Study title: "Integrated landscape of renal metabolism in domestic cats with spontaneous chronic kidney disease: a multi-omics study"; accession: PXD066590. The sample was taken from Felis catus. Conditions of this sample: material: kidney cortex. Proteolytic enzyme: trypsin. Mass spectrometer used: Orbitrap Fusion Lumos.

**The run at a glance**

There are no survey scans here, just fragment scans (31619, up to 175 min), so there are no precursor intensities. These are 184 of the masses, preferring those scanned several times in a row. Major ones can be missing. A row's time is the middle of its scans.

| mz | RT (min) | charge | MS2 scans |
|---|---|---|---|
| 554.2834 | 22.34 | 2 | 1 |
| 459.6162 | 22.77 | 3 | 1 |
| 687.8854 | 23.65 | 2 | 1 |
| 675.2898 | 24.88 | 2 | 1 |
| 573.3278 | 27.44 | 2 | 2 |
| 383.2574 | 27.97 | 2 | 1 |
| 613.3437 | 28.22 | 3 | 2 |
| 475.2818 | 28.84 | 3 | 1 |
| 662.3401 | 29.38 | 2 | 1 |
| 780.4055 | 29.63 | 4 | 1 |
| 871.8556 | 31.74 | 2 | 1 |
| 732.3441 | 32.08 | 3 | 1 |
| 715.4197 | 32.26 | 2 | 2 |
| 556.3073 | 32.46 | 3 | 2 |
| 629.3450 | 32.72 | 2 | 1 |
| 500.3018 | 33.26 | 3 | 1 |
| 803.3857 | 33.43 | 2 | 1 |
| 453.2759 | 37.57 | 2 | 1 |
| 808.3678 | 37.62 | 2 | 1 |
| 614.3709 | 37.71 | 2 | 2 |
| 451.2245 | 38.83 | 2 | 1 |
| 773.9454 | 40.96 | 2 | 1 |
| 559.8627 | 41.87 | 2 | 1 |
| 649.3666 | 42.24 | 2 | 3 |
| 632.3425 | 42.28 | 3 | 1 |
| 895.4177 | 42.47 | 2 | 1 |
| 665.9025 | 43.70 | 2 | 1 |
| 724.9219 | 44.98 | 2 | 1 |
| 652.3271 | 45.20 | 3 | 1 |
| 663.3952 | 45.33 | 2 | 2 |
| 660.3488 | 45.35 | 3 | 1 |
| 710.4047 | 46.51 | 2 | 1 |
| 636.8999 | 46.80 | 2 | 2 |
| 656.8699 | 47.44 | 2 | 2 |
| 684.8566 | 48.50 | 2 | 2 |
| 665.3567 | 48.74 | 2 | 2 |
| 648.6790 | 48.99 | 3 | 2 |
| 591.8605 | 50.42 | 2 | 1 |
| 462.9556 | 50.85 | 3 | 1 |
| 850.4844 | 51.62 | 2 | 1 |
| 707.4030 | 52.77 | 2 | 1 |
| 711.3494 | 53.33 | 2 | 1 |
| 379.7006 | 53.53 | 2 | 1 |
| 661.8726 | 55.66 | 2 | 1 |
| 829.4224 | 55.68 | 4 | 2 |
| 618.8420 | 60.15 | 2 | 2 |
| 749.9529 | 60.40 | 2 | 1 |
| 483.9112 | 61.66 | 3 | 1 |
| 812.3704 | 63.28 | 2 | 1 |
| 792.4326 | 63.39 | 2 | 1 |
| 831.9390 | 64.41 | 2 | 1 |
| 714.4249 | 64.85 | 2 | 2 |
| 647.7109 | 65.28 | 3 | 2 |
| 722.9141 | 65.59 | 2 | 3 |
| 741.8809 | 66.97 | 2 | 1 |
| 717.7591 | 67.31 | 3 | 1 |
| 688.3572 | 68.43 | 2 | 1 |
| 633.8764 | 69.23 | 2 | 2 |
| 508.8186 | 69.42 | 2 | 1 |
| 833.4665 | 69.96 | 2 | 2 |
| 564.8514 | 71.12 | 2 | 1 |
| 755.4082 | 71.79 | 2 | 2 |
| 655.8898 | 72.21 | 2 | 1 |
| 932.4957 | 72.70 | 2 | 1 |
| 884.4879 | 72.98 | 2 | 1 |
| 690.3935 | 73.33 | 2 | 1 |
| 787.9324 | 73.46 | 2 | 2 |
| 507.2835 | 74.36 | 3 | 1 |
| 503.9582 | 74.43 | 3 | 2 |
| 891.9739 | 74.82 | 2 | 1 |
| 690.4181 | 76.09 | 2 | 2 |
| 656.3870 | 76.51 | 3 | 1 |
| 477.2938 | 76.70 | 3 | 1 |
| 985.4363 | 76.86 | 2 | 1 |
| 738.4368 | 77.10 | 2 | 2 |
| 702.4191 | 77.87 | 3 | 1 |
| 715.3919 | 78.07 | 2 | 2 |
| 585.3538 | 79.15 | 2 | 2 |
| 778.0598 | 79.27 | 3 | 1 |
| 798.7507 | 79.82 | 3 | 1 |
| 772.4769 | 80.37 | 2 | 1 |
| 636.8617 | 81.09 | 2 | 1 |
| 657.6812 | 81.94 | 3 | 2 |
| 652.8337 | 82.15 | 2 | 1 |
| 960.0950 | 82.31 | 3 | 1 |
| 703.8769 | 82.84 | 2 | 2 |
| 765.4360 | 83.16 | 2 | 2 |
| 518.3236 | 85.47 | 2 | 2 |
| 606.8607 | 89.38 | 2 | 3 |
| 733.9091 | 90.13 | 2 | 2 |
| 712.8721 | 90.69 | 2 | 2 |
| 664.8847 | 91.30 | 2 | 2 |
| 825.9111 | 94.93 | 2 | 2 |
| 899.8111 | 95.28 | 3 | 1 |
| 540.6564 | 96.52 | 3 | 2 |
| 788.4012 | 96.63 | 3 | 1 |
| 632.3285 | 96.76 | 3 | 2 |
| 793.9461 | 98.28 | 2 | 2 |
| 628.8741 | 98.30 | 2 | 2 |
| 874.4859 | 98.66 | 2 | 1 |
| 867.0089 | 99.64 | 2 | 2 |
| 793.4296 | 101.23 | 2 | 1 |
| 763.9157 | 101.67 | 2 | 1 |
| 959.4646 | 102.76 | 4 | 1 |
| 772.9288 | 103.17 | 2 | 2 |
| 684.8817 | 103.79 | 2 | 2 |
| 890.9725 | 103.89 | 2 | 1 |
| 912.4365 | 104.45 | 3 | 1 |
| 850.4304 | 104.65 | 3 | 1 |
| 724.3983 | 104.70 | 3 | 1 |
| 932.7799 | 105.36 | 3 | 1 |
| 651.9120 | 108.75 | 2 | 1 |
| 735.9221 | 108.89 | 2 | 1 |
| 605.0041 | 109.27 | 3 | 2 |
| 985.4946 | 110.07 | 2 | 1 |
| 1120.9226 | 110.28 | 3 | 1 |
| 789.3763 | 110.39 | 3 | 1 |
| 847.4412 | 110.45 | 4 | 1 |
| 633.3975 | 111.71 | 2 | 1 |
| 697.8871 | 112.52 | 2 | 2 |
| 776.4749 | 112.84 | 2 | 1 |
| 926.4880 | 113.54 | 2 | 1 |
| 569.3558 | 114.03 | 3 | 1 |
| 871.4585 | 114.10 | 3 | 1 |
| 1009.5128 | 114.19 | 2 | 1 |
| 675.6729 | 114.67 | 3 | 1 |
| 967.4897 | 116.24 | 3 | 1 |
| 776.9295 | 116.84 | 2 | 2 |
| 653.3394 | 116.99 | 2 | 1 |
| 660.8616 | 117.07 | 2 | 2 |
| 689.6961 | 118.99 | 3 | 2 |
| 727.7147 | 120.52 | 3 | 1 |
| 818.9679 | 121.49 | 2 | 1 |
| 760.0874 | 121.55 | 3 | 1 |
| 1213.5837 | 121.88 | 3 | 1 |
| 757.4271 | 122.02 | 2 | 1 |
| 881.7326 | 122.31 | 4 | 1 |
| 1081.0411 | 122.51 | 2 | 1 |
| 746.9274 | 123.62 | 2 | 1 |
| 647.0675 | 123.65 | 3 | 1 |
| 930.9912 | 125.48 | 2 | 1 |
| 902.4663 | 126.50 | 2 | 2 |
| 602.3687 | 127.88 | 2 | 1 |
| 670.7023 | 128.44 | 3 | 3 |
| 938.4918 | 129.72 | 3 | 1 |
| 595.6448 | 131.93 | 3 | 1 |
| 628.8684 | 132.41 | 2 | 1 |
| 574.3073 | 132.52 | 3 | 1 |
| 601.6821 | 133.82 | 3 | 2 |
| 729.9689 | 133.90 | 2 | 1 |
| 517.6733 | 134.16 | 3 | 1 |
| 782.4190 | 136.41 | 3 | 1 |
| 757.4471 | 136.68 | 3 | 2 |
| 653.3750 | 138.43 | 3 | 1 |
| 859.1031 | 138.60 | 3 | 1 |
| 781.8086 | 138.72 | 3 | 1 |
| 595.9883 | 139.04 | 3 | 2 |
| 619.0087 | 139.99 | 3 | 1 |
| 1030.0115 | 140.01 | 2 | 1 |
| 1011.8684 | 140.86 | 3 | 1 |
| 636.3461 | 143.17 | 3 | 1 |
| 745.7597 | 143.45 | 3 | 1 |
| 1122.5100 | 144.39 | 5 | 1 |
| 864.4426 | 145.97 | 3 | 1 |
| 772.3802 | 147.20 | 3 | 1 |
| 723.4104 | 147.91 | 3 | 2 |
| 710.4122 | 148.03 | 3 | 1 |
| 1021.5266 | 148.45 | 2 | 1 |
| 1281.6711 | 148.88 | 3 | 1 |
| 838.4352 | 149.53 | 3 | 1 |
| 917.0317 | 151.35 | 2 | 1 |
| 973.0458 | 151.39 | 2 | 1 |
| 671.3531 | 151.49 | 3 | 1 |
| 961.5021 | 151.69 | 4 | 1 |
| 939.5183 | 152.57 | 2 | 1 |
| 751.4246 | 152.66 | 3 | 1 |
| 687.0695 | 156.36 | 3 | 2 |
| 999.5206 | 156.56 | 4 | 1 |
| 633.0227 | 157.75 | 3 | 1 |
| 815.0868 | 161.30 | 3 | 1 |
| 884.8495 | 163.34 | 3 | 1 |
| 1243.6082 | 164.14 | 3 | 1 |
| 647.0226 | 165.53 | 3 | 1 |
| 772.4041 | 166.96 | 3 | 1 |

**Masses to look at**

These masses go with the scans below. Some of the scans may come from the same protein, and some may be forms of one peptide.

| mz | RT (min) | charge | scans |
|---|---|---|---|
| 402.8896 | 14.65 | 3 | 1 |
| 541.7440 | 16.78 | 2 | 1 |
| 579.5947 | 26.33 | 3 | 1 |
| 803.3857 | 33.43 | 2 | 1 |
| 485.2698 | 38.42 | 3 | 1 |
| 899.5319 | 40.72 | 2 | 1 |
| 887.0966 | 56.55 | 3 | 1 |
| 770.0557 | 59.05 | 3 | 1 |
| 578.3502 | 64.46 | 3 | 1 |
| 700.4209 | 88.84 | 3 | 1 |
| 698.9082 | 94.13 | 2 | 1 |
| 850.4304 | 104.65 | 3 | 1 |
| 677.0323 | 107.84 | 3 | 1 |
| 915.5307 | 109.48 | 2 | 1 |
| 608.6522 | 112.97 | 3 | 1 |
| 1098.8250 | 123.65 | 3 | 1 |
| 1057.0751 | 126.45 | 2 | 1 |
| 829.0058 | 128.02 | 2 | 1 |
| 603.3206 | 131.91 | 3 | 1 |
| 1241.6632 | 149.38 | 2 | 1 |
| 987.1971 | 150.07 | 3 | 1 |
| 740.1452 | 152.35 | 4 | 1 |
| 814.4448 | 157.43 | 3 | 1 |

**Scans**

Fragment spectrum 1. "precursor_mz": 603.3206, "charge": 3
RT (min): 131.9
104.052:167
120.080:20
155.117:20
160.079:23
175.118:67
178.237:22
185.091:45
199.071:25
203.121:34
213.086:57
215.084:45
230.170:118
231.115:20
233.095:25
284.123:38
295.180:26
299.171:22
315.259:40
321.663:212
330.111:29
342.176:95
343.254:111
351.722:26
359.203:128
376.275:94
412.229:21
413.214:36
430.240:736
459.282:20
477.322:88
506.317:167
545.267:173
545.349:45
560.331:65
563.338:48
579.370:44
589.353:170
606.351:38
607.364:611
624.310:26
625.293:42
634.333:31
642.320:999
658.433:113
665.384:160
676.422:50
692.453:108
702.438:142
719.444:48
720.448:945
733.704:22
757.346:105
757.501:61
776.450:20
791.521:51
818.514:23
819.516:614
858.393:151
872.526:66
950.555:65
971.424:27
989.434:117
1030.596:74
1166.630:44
Assignments: 642.320 y6, 720.448 b4, 430.240 y4, 819.516 b5, 607.364 b3, 321.663 y6^2, 545.267 y5, 589.353 b3-H2O, 506.317 b2, 104.052 imm. M, 858.393 y8, 702.438 b4-H2O, 359.203 y3, 230.170 tag ion, 989.434 y9, 343.254 b1, 692.453 a4, 757.346 y7, 342.176 y3-NH3, 175.118 y1, 950.555 b6, 213.086 int(DP), 791.521 a5, 185.091 int(PS), 215.084 int(MT-H2O), 579.370 a3, 1166.630 b8, 625.293 y6-NH3, 315.259 a1, 284.123 int(PDA), 413.214 y4-NH3, 203.121 int(VM-CO), 971.424 y9-H2O, 624.310 y6-H2O, 233.095 int(MT), 412.229 y4-H2O, 231.115 int(VM)
Plausible peptides:
* (tmt)-LYTLVMTDPDAPSR: 99%
Protein: Phosphatidylethanolamine-binding protein 1 (PEBP1, A0ABI7Z938)

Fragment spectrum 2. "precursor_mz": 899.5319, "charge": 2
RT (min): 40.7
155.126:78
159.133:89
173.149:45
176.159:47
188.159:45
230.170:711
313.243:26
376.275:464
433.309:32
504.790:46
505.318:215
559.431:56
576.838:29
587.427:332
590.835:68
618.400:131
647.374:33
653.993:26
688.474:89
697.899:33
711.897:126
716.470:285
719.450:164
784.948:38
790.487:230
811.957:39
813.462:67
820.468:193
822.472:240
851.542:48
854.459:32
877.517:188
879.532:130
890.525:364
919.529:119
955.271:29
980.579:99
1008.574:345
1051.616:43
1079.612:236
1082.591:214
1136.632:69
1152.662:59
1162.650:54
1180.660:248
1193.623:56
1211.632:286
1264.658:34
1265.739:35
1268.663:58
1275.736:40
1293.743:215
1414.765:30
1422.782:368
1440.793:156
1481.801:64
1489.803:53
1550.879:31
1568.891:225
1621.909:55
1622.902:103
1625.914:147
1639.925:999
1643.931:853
Assignments: 230.170 tag ion, 376.275 y1, 1422.782 b8, 890.525 prec-H2O^2, 1008.574 b4, 587.427 b1, 1211.632 y8, 716.470 b2, 1180.660 b6, 1079.612 b5, 790.487 y5, 1293.743 b7, 505.318 y2, 1082.591 y7, 719.450 y4, 618.400 y3, 879.532 b3, 711.897 b8^2, 919.529 y6, 980.579 a4, 688.474 a2, 590.835 b6^2, 1152.662 a6, 1193.623 y8-H2O, 559.431 a1, 1162.650 b6-H2O, 851.542 a3, 504.790 b4^2, 1051.616 a5, 1275.736 b7-H2O, 647.374 b7^2
Plausible peptides:
* (tmt)-K(tmt)EYEATLEK(tmt): 99%
Protein: Albumin (ALB, P49064)

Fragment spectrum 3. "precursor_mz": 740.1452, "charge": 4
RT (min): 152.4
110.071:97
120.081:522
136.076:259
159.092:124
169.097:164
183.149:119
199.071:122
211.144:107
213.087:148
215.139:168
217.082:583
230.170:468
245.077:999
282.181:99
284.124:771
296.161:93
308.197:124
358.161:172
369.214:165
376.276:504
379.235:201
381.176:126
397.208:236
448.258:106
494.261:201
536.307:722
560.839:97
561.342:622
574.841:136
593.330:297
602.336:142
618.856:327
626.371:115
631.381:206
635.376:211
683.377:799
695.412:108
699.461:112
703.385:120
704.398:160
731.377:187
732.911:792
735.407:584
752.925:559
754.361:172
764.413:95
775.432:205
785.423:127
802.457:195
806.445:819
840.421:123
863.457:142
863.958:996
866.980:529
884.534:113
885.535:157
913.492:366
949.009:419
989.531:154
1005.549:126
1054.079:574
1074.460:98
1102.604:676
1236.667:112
Assignments: 245.077 b2, 863.958 y10^2, 806.445 y9^2, 683.377 y7^2, 732.911 y8^2, 284.124 int(PAD), 536.307 y2, 1102.604 y15^2, 561.342 y5^2, 735.407 y15^3, 217.082 a2, 1054.079 y14^2, 120.081 imm. F, 376.276 y1, 230.170 tag ion, 949.009 y12^2, 913.492 y11^2, 618.856 y6^2, 593.330 int(PPLAVD), 397.208 int(LPAD), 635.376 y3, 379.235 int(PPLA), 494.261 int(PADLP), 731.377 int(EDK(tmt)E), 754.361 b7, 358.161 b3, 169.097 int(PA), 602.336 int(EDK(tmt)), 1005.549 y13^2, 308.197 int(LPP), 183.149 int(LP-CO), 211.144 int(LP), 282.181 int(LPA), 764.413 y4
Plausible peptides:
* DELPADLPPLAVDFVEDK(tmt)EVC(cam)K(tmt): 99%
Protein: Albumin (ALB, P49064)

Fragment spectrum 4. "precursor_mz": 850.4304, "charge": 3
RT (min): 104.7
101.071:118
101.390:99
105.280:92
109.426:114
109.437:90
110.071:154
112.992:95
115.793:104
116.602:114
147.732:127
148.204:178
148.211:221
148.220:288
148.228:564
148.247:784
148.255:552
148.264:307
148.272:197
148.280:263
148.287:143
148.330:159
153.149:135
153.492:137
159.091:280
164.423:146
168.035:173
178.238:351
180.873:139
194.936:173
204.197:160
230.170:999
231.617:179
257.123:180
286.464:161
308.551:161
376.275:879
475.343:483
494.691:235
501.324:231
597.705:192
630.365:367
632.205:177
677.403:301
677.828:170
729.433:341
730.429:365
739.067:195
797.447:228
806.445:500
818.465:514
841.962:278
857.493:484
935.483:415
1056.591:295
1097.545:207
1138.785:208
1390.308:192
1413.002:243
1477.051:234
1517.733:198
Assignments: 230.170 tag ion, 376.275 y1, 806.445 y5, 857.493 b6, 475.343 y2, 935.483 y6, 630.365 b4, 729.433 b5, 677.403 y4, 1056.591 b9, 159.091 imm. W, 501.324 a3, 257.123 int(QAG), 101.071 imm. Q
Plausible peptides:
* (tmt)-VEATVQAGAGEGEWEESDVK(tmt): 90%
Protein: PDZ domain-containing protein (AHNAK, A0ABI8ARC1)

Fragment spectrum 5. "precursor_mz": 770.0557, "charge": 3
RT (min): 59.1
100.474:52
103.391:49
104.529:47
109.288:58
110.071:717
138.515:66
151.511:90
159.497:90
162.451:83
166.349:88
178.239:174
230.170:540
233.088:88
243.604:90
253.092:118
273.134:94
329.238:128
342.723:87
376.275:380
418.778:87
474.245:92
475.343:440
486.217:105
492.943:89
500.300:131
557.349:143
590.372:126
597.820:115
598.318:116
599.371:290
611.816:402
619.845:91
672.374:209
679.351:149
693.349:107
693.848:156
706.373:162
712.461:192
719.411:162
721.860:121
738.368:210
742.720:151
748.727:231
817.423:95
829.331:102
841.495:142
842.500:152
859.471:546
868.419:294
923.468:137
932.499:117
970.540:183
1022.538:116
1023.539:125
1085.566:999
Assignments: 1085.566 b8, 110.071 imm. H, 859.471 y6-CH4SO, 230.170 tag ion, 475.343 y2, 611.816 b9^2, 376.275 y1, 599.371 b4, 748.727 prec-CH4SO^3, 712.461 b5, 970.540 b7, 719.411 y4, 693.848 b10^2 13C, 842.500 b6 13C, 841.495 b6, 923.468 y6, 500.300 b3, 590.372 y3, 1023.539 y7-CH4SO 13C, 721.860 b11^2, 253.092 int(DH), 1022.538 y7-CH4SO, 693.349 b10^2
Plausible peptides:
* (tmt)-AQAVLEEDHYGM(ox)EDVK(tmt): 99%
Protein: Lon protease homolog, mitochondrial (LONP1, A0ABI7ZML1)

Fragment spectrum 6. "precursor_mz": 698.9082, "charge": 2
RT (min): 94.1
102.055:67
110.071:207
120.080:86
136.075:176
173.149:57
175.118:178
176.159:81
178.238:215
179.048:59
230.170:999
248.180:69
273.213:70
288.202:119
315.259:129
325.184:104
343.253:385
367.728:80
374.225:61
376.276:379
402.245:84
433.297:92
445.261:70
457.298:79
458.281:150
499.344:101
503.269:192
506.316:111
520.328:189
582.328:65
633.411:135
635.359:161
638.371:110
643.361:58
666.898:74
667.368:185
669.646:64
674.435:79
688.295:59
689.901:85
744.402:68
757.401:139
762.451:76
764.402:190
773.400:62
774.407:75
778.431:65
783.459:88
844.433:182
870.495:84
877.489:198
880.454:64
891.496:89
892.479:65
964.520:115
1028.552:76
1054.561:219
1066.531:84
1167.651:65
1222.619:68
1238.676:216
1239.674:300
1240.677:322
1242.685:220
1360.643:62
Assignments: 230.170 tag ion, 343.253 b1, 376.276 y1, 1054.561 y7, 877.489 b5, 764.402 b4, 520.328 y3, 136.075 imm. Y, 635.359 b3, 633.411 y4, 315.259 a1, 964.520 b6, 506.316 b2, 433.297 y2, 891.496 y6, 689.901 prec-H2O^2, 762.451 y5, 102.055 imm. E
Plausible peptides:
* (tmt)-LYEQ(deam)LSGK(tmt): 99%
Protein: Phosphatidylethanolamine-binding protein 1 (PEBP1, A0ABI7Z938)

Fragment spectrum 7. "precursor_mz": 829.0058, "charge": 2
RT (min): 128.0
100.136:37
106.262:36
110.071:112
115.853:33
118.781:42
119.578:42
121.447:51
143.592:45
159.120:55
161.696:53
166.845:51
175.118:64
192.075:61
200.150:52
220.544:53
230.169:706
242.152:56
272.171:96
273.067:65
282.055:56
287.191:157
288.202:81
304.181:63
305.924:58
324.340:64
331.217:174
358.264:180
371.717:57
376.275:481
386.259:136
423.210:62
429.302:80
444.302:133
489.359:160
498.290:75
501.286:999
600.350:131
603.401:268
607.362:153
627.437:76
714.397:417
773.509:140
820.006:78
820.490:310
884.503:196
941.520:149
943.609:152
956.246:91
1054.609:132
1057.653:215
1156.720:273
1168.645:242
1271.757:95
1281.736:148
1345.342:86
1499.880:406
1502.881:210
Assignments: 501.286 b3, 230.169 tag ion, 376.275 y1, 714.397 b5, 820.490 prec-NH3^2, 1156.720 y9, 603.401 y3, 1168.645 b10, 1057.653 y8, 884.503 b7, 358.264 a2, 489.359 y2, 287.191 b1, 943.609 y7, 941.520 b8, 1281.736 b11, 773.509 y5, 386.259 b2, 1054.609 b9, 600.350 b4, 1271.757 y10, 820.006 prec-H2O^2
Plausible peptides:
* (tmt)-GVDVNLGGLNLK(tmt): 99%
Protein: PDZ domain-containing protein (AHNAK, A0ABI8ARC1)

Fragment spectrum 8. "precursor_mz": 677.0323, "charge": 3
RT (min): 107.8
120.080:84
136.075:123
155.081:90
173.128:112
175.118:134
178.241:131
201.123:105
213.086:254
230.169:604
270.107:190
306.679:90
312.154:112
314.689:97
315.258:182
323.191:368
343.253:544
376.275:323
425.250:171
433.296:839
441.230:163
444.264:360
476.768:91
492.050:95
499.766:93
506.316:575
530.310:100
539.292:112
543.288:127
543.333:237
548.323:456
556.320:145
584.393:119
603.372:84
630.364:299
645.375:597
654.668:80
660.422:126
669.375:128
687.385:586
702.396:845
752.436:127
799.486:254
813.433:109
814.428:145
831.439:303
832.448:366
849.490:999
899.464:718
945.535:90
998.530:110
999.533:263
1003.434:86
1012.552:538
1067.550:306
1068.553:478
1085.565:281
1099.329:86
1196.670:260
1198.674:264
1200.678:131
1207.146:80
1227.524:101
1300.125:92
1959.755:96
Assignments: 702.396 y5, 433.296 y2, 899.464 b7, 230.169 tag ion, 645.375 y4, 687.385 b5, 548.323 y3, 323.191 y4^2, 444.264 b2, 376.275 y1, 1067.550 b9-H2O, 831.439 y6, 630.364 b4, 1085.565 b9, 213.086 int(PD), 543.333 b3, 270.107 int(GPD), 669.375 b5-H2O, 312.154 int(PDV), 173.128 int(SI-CO), 998.530 b8, 813.433 y6-H2O, 201.123 int(SI), 530.310 y3-H2O, 155.081 int(GP)
Plausible peptides:
* (tmt)-VDVSGPDVSIEGPDGK(tmt): 99%
Protein: PDZ domain-containing protein (AHNAK, A0ABI8ARC1)

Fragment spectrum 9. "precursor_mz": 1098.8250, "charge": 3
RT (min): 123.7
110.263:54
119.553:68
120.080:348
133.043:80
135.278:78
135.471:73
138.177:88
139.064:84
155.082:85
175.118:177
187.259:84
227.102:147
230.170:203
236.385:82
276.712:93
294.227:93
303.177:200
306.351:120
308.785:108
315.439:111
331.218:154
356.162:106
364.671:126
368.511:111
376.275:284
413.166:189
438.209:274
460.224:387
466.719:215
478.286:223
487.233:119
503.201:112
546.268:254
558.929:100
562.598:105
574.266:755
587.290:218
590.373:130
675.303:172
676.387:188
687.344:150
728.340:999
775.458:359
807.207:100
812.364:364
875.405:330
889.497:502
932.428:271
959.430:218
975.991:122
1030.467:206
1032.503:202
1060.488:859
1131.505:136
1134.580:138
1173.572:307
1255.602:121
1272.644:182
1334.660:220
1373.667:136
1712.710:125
Assignments: 728.340 b5, 1060.488 b8, 574.266 b3, 460.224 b2, 812.364 y6, 120.080 imm. F, 875.405 b6, 1173.572 b9, 932.428 b7, 959.430 y7, 1030.467 y8, 230.170 tag ion, 303.177 y2, 413.166 int(PEAD), 1272.644 b10, 175.118 y1, 675.303 y5, 227.102 int(PE), 1131.505 y9, 1255.602 b10-NH3, 155.082 int(PG), 133.043 imm. C(cam)
Plausible peptides:
* (tmt)-DDNPGFGQLVTPEADAM(ox)C(cam)TAFHENEQR: 99%
Protein: Albumin (ALB, P49064)

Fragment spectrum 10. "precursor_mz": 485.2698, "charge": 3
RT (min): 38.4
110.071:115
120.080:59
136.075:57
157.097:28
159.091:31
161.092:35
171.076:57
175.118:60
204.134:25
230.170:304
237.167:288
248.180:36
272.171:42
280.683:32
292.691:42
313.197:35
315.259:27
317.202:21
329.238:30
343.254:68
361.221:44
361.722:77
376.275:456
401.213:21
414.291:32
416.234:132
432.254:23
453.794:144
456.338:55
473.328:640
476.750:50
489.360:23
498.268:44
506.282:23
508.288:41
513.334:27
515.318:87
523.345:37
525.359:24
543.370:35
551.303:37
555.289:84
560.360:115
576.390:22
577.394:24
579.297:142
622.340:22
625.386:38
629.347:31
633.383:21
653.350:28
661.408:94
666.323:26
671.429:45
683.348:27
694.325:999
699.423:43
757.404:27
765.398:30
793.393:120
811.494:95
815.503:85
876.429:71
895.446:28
Assignments: 694.325 b4, 473.328 y2, 376.275 y1, 230.170 tag ion, 237.167 y2^2, 579.297 b3, 416.234 b2, 793.393 b5, 560.360 y3, 661.408 y4, 876.429 b6-H2O, 136.075 imm. Y, 272.171 y3-NH3^2, 551.303 a3, 280.683 y3^2, 765.398 a5
Plausible peptides:
* (tmt)-GEYDVTSPK(tmt): 99%
Protein: PDZ domain-containing protein (AHNAK, A0ABI8ARC1)

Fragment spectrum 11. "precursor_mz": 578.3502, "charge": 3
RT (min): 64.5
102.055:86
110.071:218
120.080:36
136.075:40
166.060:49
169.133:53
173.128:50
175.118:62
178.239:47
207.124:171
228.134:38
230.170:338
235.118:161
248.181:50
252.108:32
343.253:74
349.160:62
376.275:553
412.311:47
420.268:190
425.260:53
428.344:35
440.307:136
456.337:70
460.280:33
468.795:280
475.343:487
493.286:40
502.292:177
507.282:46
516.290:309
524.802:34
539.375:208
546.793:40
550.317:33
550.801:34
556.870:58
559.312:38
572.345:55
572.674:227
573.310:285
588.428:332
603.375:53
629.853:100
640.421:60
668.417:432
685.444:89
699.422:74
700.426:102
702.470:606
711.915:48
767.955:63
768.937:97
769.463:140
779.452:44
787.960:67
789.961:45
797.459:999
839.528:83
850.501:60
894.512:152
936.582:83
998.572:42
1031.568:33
Assignments: 797.459 b5, 702.470 y4, 376.275 y1, 475.343 y2, 668.417 b4, 230.170 tag ion, 588.428 y3, 516.290 b7^2, 573.310 b8^2, 468.795 y6^2, 572.674 prec-NH3^3, 110.071 imm. H, 539.375 b3, 420.268 y5^2, 207.124 int(PH-CO), 235.118 int(PH), 894.512 b6, 769.463 a5, 440.307 b2, 629.853 b9^2, 685.444 y4-NH3, 102.055 imm. E, 839.528 y5, 936.582 y6, 349.160 int(PHN), 640.421 a4, 572.345 prec-H2O^3, 412.311 a2, 507.282 b7-H2O^2, 779.452 b5-H2O, 228.134 int(NL), 524.802 y7-NH3^2, 460.280 y6-NH3^2, 1031.568 b7, 252.108 int(HN)
Plausible peptides:
* (tmt)-PLVEEPHNLVK(tmt): 99%
Protein: Albumin (ALB, P49064)

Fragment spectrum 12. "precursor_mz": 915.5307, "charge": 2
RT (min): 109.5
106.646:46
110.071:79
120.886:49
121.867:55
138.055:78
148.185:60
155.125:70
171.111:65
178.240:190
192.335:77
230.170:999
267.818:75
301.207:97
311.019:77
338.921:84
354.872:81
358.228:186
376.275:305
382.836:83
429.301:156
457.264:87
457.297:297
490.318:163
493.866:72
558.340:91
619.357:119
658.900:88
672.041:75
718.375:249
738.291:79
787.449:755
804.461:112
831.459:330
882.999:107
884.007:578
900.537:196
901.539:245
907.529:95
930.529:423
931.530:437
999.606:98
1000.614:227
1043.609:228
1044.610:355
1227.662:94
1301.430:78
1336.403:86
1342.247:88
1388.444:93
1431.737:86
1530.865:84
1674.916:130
Assignments: 230.170 tag ion, 787.449 y5, 931.530 b7 13C, 930.529 b7, 831.459 b6, 376.275 y1, 457.297 b3, 718.375 b5, 1043.609 b8, 900.537 y6, 358.228 b2, 490.318 y2, 429.301 a3, 619.357 y3, 999.606 y7, 301.207 b1, 558.340 b4
Plausible peptides:
* (tmt)-AGVTC(cam)IVLPAENK(tmt): 99%
Protein: Lon protease homolog, mitochondrial (LONP1, A0ABI7ZML1)

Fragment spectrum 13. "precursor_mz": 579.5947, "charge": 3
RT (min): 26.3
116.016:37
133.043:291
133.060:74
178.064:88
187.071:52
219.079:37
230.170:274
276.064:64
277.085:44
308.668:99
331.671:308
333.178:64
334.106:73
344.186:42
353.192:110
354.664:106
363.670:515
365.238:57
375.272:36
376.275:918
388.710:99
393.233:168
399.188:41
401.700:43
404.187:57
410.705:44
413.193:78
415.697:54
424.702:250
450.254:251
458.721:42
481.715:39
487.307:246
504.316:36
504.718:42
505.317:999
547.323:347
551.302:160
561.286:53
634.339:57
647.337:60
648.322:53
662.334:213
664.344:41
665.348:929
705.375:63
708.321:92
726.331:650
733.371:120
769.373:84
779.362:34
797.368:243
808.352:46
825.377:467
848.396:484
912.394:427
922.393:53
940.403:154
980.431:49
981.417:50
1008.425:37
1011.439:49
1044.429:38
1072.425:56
Assignments: 505.317 y2, 665.348 y3, 376.275 y1, 726.331 b4, 848.396 b6-CH4SO, 825.377 y4, 912.394 b6, 133.043 imm. C(cam), 230.170 tag ion, 450.254 b2, 487.307 y2-H2O, 797.368 b5, 662.334 b4-CH4SO, 393.233 b1, 551.302 a3, 940.403 y5, 733.371 b5-CH4SO, 708.321 b4-H2O, 769.373 a5, 413.193 y4^2, 334.106 int(GEM(ox)), 333.178 y3^2, 276.064 int(DC(cam)), 647.337 y3-H2O, 404.187 y4-H2O^2, 365.238 a1, 1072.425 b7, 648.322 y3-NH3, 922.393 y5-H2O, 561.286 b3-H2O, 187.071 int(GE), 1011.439 y6, 808.352 y4-NH3, 277.085 int(EM(ox)), 1044.429 a7, 219.079 int(M(ox)A), 1008.425 b7-CH4SO, 779.362 b5-H2O
Plausible peptides:
* (tmt)-YGEM(ox)ADC(cam)C(cam)EK(tmt): 99%
Protein: Albumin (ALB, P49064)

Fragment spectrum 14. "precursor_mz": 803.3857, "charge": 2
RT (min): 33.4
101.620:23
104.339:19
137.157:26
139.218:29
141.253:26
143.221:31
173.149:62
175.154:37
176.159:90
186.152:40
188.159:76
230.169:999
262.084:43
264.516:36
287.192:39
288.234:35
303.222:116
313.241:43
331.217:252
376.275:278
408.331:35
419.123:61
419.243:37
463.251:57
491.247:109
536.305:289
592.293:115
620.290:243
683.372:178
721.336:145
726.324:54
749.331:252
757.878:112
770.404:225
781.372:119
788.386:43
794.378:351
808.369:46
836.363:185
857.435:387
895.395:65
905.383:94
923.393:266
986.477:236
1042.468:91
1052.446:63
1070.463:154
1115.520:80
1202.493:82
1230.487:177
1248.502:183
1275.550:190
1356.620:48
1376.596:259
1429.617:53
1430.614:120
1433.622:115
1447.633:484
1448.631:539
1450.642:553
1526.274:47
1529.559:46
Assignments: 230.169 tag ion, 857.435 y5, 794.378 prec-H2O^2, 536.305 y2, 376.275 y1, 923.393 b6, 331.217 b1, 749.331 b4, 620.290 b3, 986.477 y6, 770.404 y4, 1275.550 y8, 836.363 b5, 683.372 y3, 1230.487 b8, 1070.463 b7, 721.336 a4, 303.222 a1, 592.293 a3, 491.247 b2, 905.383 b6-H2O, 1042.468 a7, 1202.493 a8, 1115.520 y7, 895.395 a6, 1052.446 b7-H2O, 419.123 int(C(cam)EE), 463.251 a2, 808.369 a5
Plausible peptides:
* (tmt)-TC(cam)EESSFC(cam)K(tmt): 99%
Protein: Glucosidase II alpha subunit (GANAB, A0ABI8ARR4)

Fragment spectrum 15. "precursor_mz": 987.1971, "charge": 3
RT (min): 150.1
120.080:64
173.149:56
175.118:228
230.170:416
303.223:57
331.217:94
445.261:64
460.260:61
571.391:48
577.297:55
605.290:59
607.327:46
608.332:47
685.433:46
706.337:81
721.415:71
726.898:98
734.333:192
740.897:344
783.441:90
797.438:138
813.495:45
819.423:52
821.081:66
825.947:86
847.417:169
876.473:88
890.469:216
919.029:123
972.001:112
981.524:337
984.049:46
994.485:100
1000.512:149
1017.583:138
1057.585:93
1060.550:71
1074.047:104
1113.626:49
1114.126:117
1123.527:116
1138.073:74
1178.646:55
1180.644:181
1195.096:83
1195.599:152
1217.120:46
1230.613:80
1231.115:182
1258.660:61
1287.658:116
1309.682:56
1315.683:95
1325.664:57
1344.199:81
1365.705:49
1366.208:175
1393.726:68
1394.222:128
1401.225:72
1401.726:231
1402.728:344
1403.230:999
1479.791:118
Assignments: 230.170 tag ion, 740.897 b8^2, 981.524 prec-NH3^3, 175.118 y1, 890.469 b11^2, 734.333 b4, 1231.115 b17^2 13C, 1180.644 y10, 847.417 b5, 1195.599 b16^2 13C, 1000.512 b13^2, 797.438 b9^2, 1017.583 y9, 919.029 y14^2, 1479.791 y13, 1114.126 y17^2 13C, 1123.527 b7, 972.001 b12^2, 1074.047 b14^2, 994.485 b6, 331.217 b1, 825.947 b10^2, 1195.096 b16^2, 706.337 a4, 1230.613 b17^2, 1138.073 b15^2, 120.080 imm. F, 445.261 b2, 605.290 b3, 303.223 a1, 1309.682 y11, 577.297 a3, 819.423 a5, 1113.626 y17^2, 571.391 y5, 685.433 y6, 813.495 y7
Plausible peptides:
* (tmt)-TNC(cam)ELFEK(tmt)LGEYGFQNALLVR: 99%
Protein: Albumin (ALB, P49064)

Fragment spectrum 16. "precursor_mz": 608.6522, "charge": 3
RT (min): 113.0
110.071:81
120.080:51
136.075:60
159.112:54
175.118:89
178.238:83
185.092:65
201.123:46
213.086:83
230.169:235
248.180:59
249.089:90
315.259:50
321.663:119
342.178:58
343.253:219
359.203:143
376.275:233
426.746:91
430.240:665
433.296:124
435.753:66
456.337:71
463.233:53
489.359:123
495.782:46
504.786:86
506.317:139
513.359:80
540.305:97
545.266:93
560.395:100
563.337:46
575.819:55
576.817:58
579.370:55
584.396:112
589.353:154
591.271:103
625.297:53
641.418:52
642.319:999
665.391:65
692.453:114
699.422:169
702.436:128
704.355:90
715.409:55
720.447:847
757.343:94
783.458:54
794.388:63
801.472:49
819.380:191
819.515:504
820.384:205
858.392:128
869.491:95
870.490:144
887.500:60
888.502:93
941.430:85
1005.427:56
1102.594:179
Compared with scan 1, the neutral mass is about 15.99 Da heavier. Recurring here: scan 1's y1, y3, y4, y5, y6, y6^2, y7 and y8. Shifted by that mass: scan 1's y9 to 1005.427.
Assignments: 642.319 y6, 720.447 b4, 430.240 y4, 819.515 b5, 230.169 tag ion, 343.253 b1, 589.353 b3-H2O, 359.203 y3, 506.317 b2, 702.436 b4-H2O, 858.392 y8, 321.663 y6^2, 692.453 a4, 757.343 y7, 545.266 y5, 249.089 int(M(ox)T), 175.118 y1, 941.430 y9-CH4SO, 213.086 int(DP), 185.092 int(PS), 136.075 imm. Y, 342.178 y3-NH3, 1005.427 y9, 579.370 a3, 625.297 y6-NH3, 315.259 a1
Plausible peptides:
* (tmt)-LYTLVM(ox)TDPDAPSR: 99%
Protein: Phosphatidylethanolamine-binding protein 1 (PEBP1, A0ABI7Z938)

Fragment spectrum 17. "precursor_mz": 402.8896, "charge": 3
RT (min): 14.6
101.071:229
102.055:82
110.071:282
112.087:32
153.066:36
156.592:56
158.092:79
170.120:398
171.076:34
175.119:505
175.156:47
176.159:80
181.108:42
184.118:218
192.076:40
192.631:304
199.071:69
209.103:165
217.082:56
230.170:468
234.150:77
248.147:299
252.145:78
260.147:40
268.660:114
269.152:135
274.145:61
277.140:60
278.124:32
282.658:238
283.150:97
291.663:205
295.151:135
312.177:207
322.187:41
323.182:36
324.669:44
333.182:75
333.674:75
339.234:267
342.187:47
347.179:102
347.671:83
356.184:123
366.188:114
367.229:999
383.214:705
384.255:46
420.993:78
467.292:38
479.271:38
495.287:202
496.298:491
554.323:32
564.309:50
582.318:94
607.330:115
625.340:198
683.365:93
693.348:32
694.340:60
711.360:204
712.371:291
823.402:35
Assignments: 367.229 b1, 383.214 y3, 175.119 y1, 496.298 y4, 230.170 tag ion, 248.147 b2^2, 712.371 y6, 110.071 imm. H, 339.234 a1, 282.658 b3-H2O^2, 101.071 imm. Q, 184.118 b1^2, 312.177 y2, 291.663 b3^2, 711.360 b4, 495.287 b2, 625.340 y5, 209.103 int(AH), 295.151 y2-NH3, 356.184 b4^2, 607.330 y5-H2O, 366.188 y3-NH3, 347.179 b4-H2O^2, 283.150 b3-NH3^2, 582.318 b3, 683.365 a4, 347.671 b4-NH3^2, 102.055 imm. E, 158.092 y1-NH3, 199.071 int(SE-H2O), 694.340 b4-NH3, 156.592 y2^2, 217.082 int(SE), 564.309 b3-H2O, 181.108 int(AH-CO), 322.187 int(IAH), 479.271 y4-NH3, 467.292 a2, 823.402 y7-NH3, 693.348 b4-H2O, 554.323 a3, 112.087 imm. R-NH3
Plausible peptides:
* (tmt)-HQSEIAHR: 99%
Protein: Albumin (ALB, P49064)

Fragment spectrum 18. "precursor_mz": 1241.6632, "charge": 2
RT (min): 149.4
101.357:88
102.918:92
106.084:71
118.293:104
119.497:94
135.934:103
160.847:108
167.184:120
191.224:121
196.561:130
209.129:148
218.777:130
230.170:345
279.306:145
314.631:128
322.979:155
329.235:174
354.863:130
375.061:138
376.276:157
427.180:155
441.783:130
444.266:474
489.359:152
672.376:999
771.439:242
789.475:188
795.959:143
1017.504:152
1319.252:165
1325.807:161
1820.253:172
Assignments: 672.376 b4, 444.266 b2, 230.170 tag ion, 771.439 b5, 789.475 y4, 329.235 b1, 376.276 y1, 427.180 int(DVPD), 489.359 y2
Plausible peptides:
* (tmt)-VDIDVPDVDVQGPDWNLK(tmt): 90%
Protein: PDZ domain-containing protein (AHNAK, A0ABI8ARC1)

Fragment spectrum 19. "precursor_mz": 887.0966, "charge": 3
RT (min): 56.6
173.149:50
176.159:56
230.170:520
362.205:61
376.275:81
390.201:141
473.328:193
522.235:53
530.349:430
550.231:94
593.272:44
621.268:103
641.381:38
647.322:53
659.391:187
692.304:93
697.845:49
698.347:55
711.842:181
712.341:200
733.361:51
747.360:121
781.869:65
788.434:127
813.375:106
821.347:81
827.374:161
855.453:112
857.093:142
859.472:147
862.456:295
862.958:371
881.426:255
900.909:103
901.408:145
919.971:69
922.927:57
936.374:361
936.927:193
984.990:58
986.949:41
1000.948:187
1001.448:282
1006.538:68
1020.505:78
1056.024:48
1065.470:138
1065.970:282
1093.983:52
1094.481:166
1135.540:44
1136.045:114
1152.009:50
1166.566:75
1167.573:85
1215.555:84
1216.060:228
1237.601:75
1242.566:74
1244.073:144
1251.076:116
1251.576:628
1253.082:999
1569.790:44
Assignments: 230.170 tag ion, 530.349 y3, 862.958 y11^2 13C, 936.374 b6, 862.456 y11^2, 1001.448 b13^2 13C, 1065.970 b14^2 13C, 881.426 prec-NH3^3, 712.341 b8^2 13C, 473.328 y2, 1000.948 b13^2, 659.391 y4, 711.842 b8^2, 827.374 b10^2, 859.472 y6, 901.408 b11^2 13C, 390.201 b1, 1065.470 b14^2, 788.434 y5, 747.360 b9^2, 1136.045 y16^2 13C, 900.909 b11^2, 621.268 b3, 550.231 b2, 692.304 b4, 1167.573 y8 13C, 376.275 y1, 821.347 b5, 1166.566 y8, 1237.601 y9, 919.971 y12^2, 1006.538 y7, 362.205 a1, 522.235 a2, 647.322 b7^2, 1093.983 b15^2, 593.272 a3, 1135.540 y16^2, 641.381 y4-H2O
Plausible peptides:
* (tmt)-C(cam)C(cam)AAEDK(tmt)EAC(cam)FAEEGPK(tmt): 99%
Protein: Albumin (ALB, P49064)

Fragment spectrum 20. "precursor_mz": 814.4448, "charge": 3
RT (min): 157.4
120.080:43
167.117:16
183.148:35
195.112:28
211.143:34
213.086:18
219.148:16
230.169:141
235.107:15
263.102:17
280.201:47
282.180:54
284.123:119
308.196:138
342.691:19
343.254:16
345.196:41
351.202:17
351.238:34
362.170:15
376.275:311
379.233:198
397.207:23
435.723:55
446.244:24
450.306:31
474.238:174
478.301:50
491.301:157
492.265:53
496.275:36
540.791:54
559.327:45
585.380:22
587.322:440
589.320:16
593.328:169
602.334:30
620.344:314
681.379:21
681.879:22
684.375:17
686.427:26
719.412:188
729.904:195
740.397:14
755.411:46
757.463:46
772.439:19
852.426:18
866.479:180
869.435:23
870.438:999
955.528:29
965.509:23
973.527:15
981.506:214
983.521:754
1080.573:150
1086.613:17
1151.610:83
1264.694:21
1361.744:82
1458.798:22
Assignments: 870.438 b6, 983.521 b7, 587.322 b3, 620.344 y3, 376.275 y1, 981.506 y6, 379.233 int(PPLA), 729.904 y11^2, 719.412 y4, 866.479 y5, 474.238 b2, 593.328 int(PPLAVD), 491.301 y2, 1080.573 b8, 230.169 tag ion, 308.196 int(LPP), 284.123 int(PAD), 1151.610 y8, 1361.744 b11, 540.791 y7^2, 282.180 int(LPA), 478.301 int(PPLAV), 755.411 b5, 559.327 a3, 120.080 imm. F, 345.196 b1, 496.275 int(PLAVD), 183.148 int(LP-CO), 211.143 int(LP), 602.334 y3-H2O, 955.528 a7, 195.112 int(PP), 446.244 a2, 397.207 int(LPAD), 965.509 b7-H2O, 681.879 y10^2 13C, 1458.798 y11, 681.379 y10^2, 1264.694 y9, 852.426 b6-H2O, 684.375 b4, 263.102 int(DF), 351.202 y4-H2O^2, 167.117 int(PP-CO), 235.107 int(DF-CO), 362.170 int(VDF)
Plausible peptides:
* (tmt)-DELPADLPPLAVDFVEDK(tmt): 99%
Protein: Albumin (ALB, P49064)

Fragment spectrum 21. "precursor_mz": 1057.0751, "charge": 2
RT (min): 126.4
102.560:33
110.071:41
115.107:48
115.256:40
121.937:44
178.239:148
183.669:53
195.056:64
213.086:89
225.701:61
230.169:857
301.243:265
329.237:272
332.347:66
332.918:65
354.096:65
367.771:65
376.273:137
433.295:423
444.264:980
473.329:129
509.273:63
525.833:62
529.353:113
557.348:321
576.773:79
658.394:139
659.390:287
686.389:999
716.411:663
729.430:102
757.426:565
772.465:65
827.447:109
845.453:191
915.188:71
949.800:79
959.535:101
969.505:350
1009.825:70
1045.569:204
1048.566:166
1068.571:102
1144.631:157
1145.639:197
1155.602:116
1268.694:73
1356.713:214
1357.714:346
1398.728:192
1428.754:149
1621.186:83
Assignments: 686.389 b4, 444.264 b2, 230.169 tag ion, 716.411 y5, 757.426 b5, 433.295 y2, 969.505 b7, 1357.714 y11 13C, 557.348 b3, 659.390 y4, 329.237 b1, 301.243 a1, 1356.713 y11, 1045.569 y8, 1145.639 y9 13C, 845.453 y6, 1048.566 prec-NH3^2, 1144.631 y9, 658.394 a4, 376.273 y1, 1155.602 b9, 529.353 a3, 827.447 y6-H2O, 1068.571 b8, 729.430 a5, 213.086 int(PD), 1268.694 b10
Plausible peptides:
* (tmt)-VDIEAPDVSLEGPEGK(tmt): 50%
* (tmt)-VDLEAPDVSLEGPEGK(tmt): 50%
Leucine and isoleucine cannot be told apart here.
Protein: PDZ domain-containing protein (AHNAK, A0ABI8ARC1)

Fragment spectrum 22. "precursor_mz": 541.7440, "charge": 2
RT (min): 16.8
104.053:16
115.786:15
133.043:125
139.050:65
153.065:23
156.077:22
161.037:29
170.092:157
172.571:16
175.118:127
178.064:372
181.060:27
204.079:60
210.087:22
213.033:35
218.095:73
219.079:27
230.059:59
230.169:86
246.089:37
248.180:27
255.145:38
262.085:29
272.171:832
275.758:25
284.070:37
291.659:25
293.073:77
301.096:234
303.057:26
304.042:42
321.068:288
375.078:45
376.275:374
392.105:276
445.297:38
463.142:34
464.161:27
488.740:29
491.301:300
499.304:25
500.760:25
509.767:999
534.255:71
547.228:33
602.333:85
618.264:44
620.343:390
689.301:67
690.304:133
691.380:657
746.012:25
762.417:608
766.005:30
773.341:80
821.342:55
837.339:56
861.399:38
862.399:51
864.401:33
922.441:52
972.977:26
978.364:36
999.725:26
Assignments: 691.380 y4, 762.417 y5, 620.343 y3, 376.275 y1, 491.301 y2, 321.068 b2, 392.105 b3, 133.043 a1, 230.169 tag ion, 602.333 y3-H2O, 293.073 a2, 922.441 y6, 463.142 b4, 303.057 b2-H2O
Plausible peptides:
* C(cam)C(cam)AAEDK(tmt): 99%
Protein: Albumin (ALB, P49064)

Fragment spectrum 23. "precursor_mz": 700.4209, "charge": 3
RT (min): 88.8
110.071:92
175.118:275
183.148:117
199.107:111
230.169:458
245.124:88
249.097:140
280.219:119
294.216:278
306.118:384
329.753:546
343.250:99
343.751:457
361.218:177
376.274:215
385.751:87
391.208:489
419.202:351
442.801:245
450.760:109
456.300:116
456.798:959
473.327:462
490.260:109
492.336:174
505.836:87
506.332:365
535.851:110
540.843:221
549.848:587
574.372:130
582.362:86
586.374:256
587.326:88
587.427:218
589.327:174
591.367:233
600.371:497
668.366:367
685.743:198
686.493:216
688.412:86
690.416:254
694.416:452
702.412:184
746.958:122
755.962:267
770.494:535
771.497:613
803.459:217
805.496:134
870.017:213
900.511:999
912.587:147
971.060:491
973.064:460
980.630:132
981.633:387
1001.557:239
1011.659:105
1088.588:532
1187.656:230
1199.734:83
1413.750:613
Assignments: 900.511 y8, 456.798 b4^2, 1413.750 y13, 549.848 b6^2, 1088.588 y10, 600.371 b7^2, 230.169 tag ion, 343.751 b2^2, 694.416 prec-H2O^3, 506.332 b5^2, 294.216 b1^2, 175.118 y1, 755.962 b10^2, 690.416 b9-H2O^2, 1001.557 y9, 591.367 b7-H2O^2, 1187.656 y11, 540.843 b6-H2O^2, 587.427 b1, 803.459 y7, 686.493 b2, 870.017 b12^2, 702.412 y6, 361.218 y3, 589.327 y5, 912.587 b4, 805.496 b11^2, 746.958 b10-H2O^2, 199.107 int(TP), 450.760 y8^2, 490.260 y4, 1011.659 b5, 245.124 y2-NH3, 1199.734 b7
Plausible peptides:
* (tmt)-K(tmt)VPQ(deam)VSTPTLVEVSR: 98%
Protein: Albumin (ALB, P49064)

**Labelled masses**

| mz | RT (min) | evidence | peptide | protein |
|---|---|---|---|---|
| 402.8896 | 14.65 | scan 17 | (tmt)-HQSEIAHR | ALB |
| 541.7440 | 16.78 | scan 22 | C(cam)C(cam)AAEDK(tmt) | ALB |
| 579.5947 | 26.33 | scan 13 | (tmt)-YGEM(ox)ADC(cam)C(cam)EK(tmt) | ALB |
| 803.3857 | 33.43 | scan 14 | (tmt)-TC(cam)EESSFC(cam)K(tmt) | GANAB |
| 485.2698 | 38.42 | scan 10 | (tmt)-GEYDVTSPK(tmt) | AHNAK |
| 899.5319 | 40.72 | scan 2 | (tmt)-K(tmt)EYEATLEK(tmt) | ALB |
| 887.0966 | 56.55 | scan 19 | (tmt)-C(cam)C(cam)AAEDK(tmt)EAC(cam)FAEEGPK(tmt) | ALB |
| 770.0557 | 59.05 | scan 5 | (tmt)-AQAVLEEDHYGM(ox)EDVK(tmt) | LONP1 |
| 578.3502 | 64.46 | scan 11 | (tmt)-PLVEEPHNLVK(tmt) | ALB |
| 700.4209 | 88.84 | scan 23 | (tmt)-K(tmt)VPQ(deam)VSTPTLVEVSR | ALB |
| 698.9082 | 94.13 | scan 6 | (tmt)-LYEQ(deam)LSGK(tmt) | PEBP1 |
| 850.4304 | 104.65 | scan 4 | (tmt)-VEATVQAGAGEGEWEESDVK(tmt) | AHNAK |
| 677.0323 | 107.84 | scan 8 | (tmt)-VDVSGPDVSIEGPDGK(tmt) | AHNAK |
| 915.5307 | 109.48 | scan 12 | (tmt)-AGVTC(cam)IVLPAENK(tmt) | LONP1 |
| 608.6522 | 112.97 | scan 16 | (tmt)-LYTLVM(ox)TDPDAPSR | PEBP1 |
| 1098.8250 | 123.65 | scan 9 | (tmt)-DDNPGFGQLVTPEADAM(ox)C(cam)TAFHENEQR | ALB |
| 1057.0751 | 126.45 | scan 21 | (tmt)-VDIEAPDVSLEGPEGK(tmt) (I or L uncertain) | AHNAK |
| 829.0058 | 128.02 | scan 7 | (tmt)-GVDVNLGGLNLK(tmt) | AHNAK |
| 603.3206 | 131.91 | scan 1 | (tmt)-LYTLVMTDPDAPSR | PEBP1 |
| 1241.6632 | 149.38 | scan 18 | (tmt)-VDIDVPDVDVQGPDWNLK(tmt) | AHNAK |
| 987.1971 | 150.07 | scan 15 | (tmt)-TNC(cam)ELFEK(tmt)LGEYGFQNALLVR | ALB |
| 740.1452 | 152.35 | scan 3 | DELPADLPPLAVDFVEDK(tmt)EVC(cam)K(tmt) | ALB |
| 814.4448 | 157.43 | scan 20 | (tmt)-DELPADLPPLAVDFVEDK(tmt) | ALB |

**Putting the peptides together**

- Scans 1, 6 and 16: 2 peptides of Phosphatidylethanolamine-binding protein 1 (PEBP1, A0ABI7Z938). These scans cover residues 106-119 and 223-230 of its 230 residues.
- Scans 2, 3, 9, 11, 13, 15, 17, 19, 20, 22 and 23: 11 peptides of Albumin (ALB, P49064). These scans cover residues 27-34, 108-117, 131-157, 320-341, 375-383, 403-434, 438-452 and 582-598 of its 608 residues.
- Scans 4, 7, 8, 10, 18 and 21: 6 peptides of PDZ domain-containing protein (AHNAK, A0ABI8ARC1). These scans cover residues 711-719, 783-798, 1160-1175, 1234-1251, 5297-5308 and 5549-5568 of its 5751 residues.
- Scans 5 and 12: 2 peptides of Lon protease homolog, mitochondrial (LONP1, A0ABI7ZML1). These scans cover residues 484-499 and 906-918 of its 960 residues.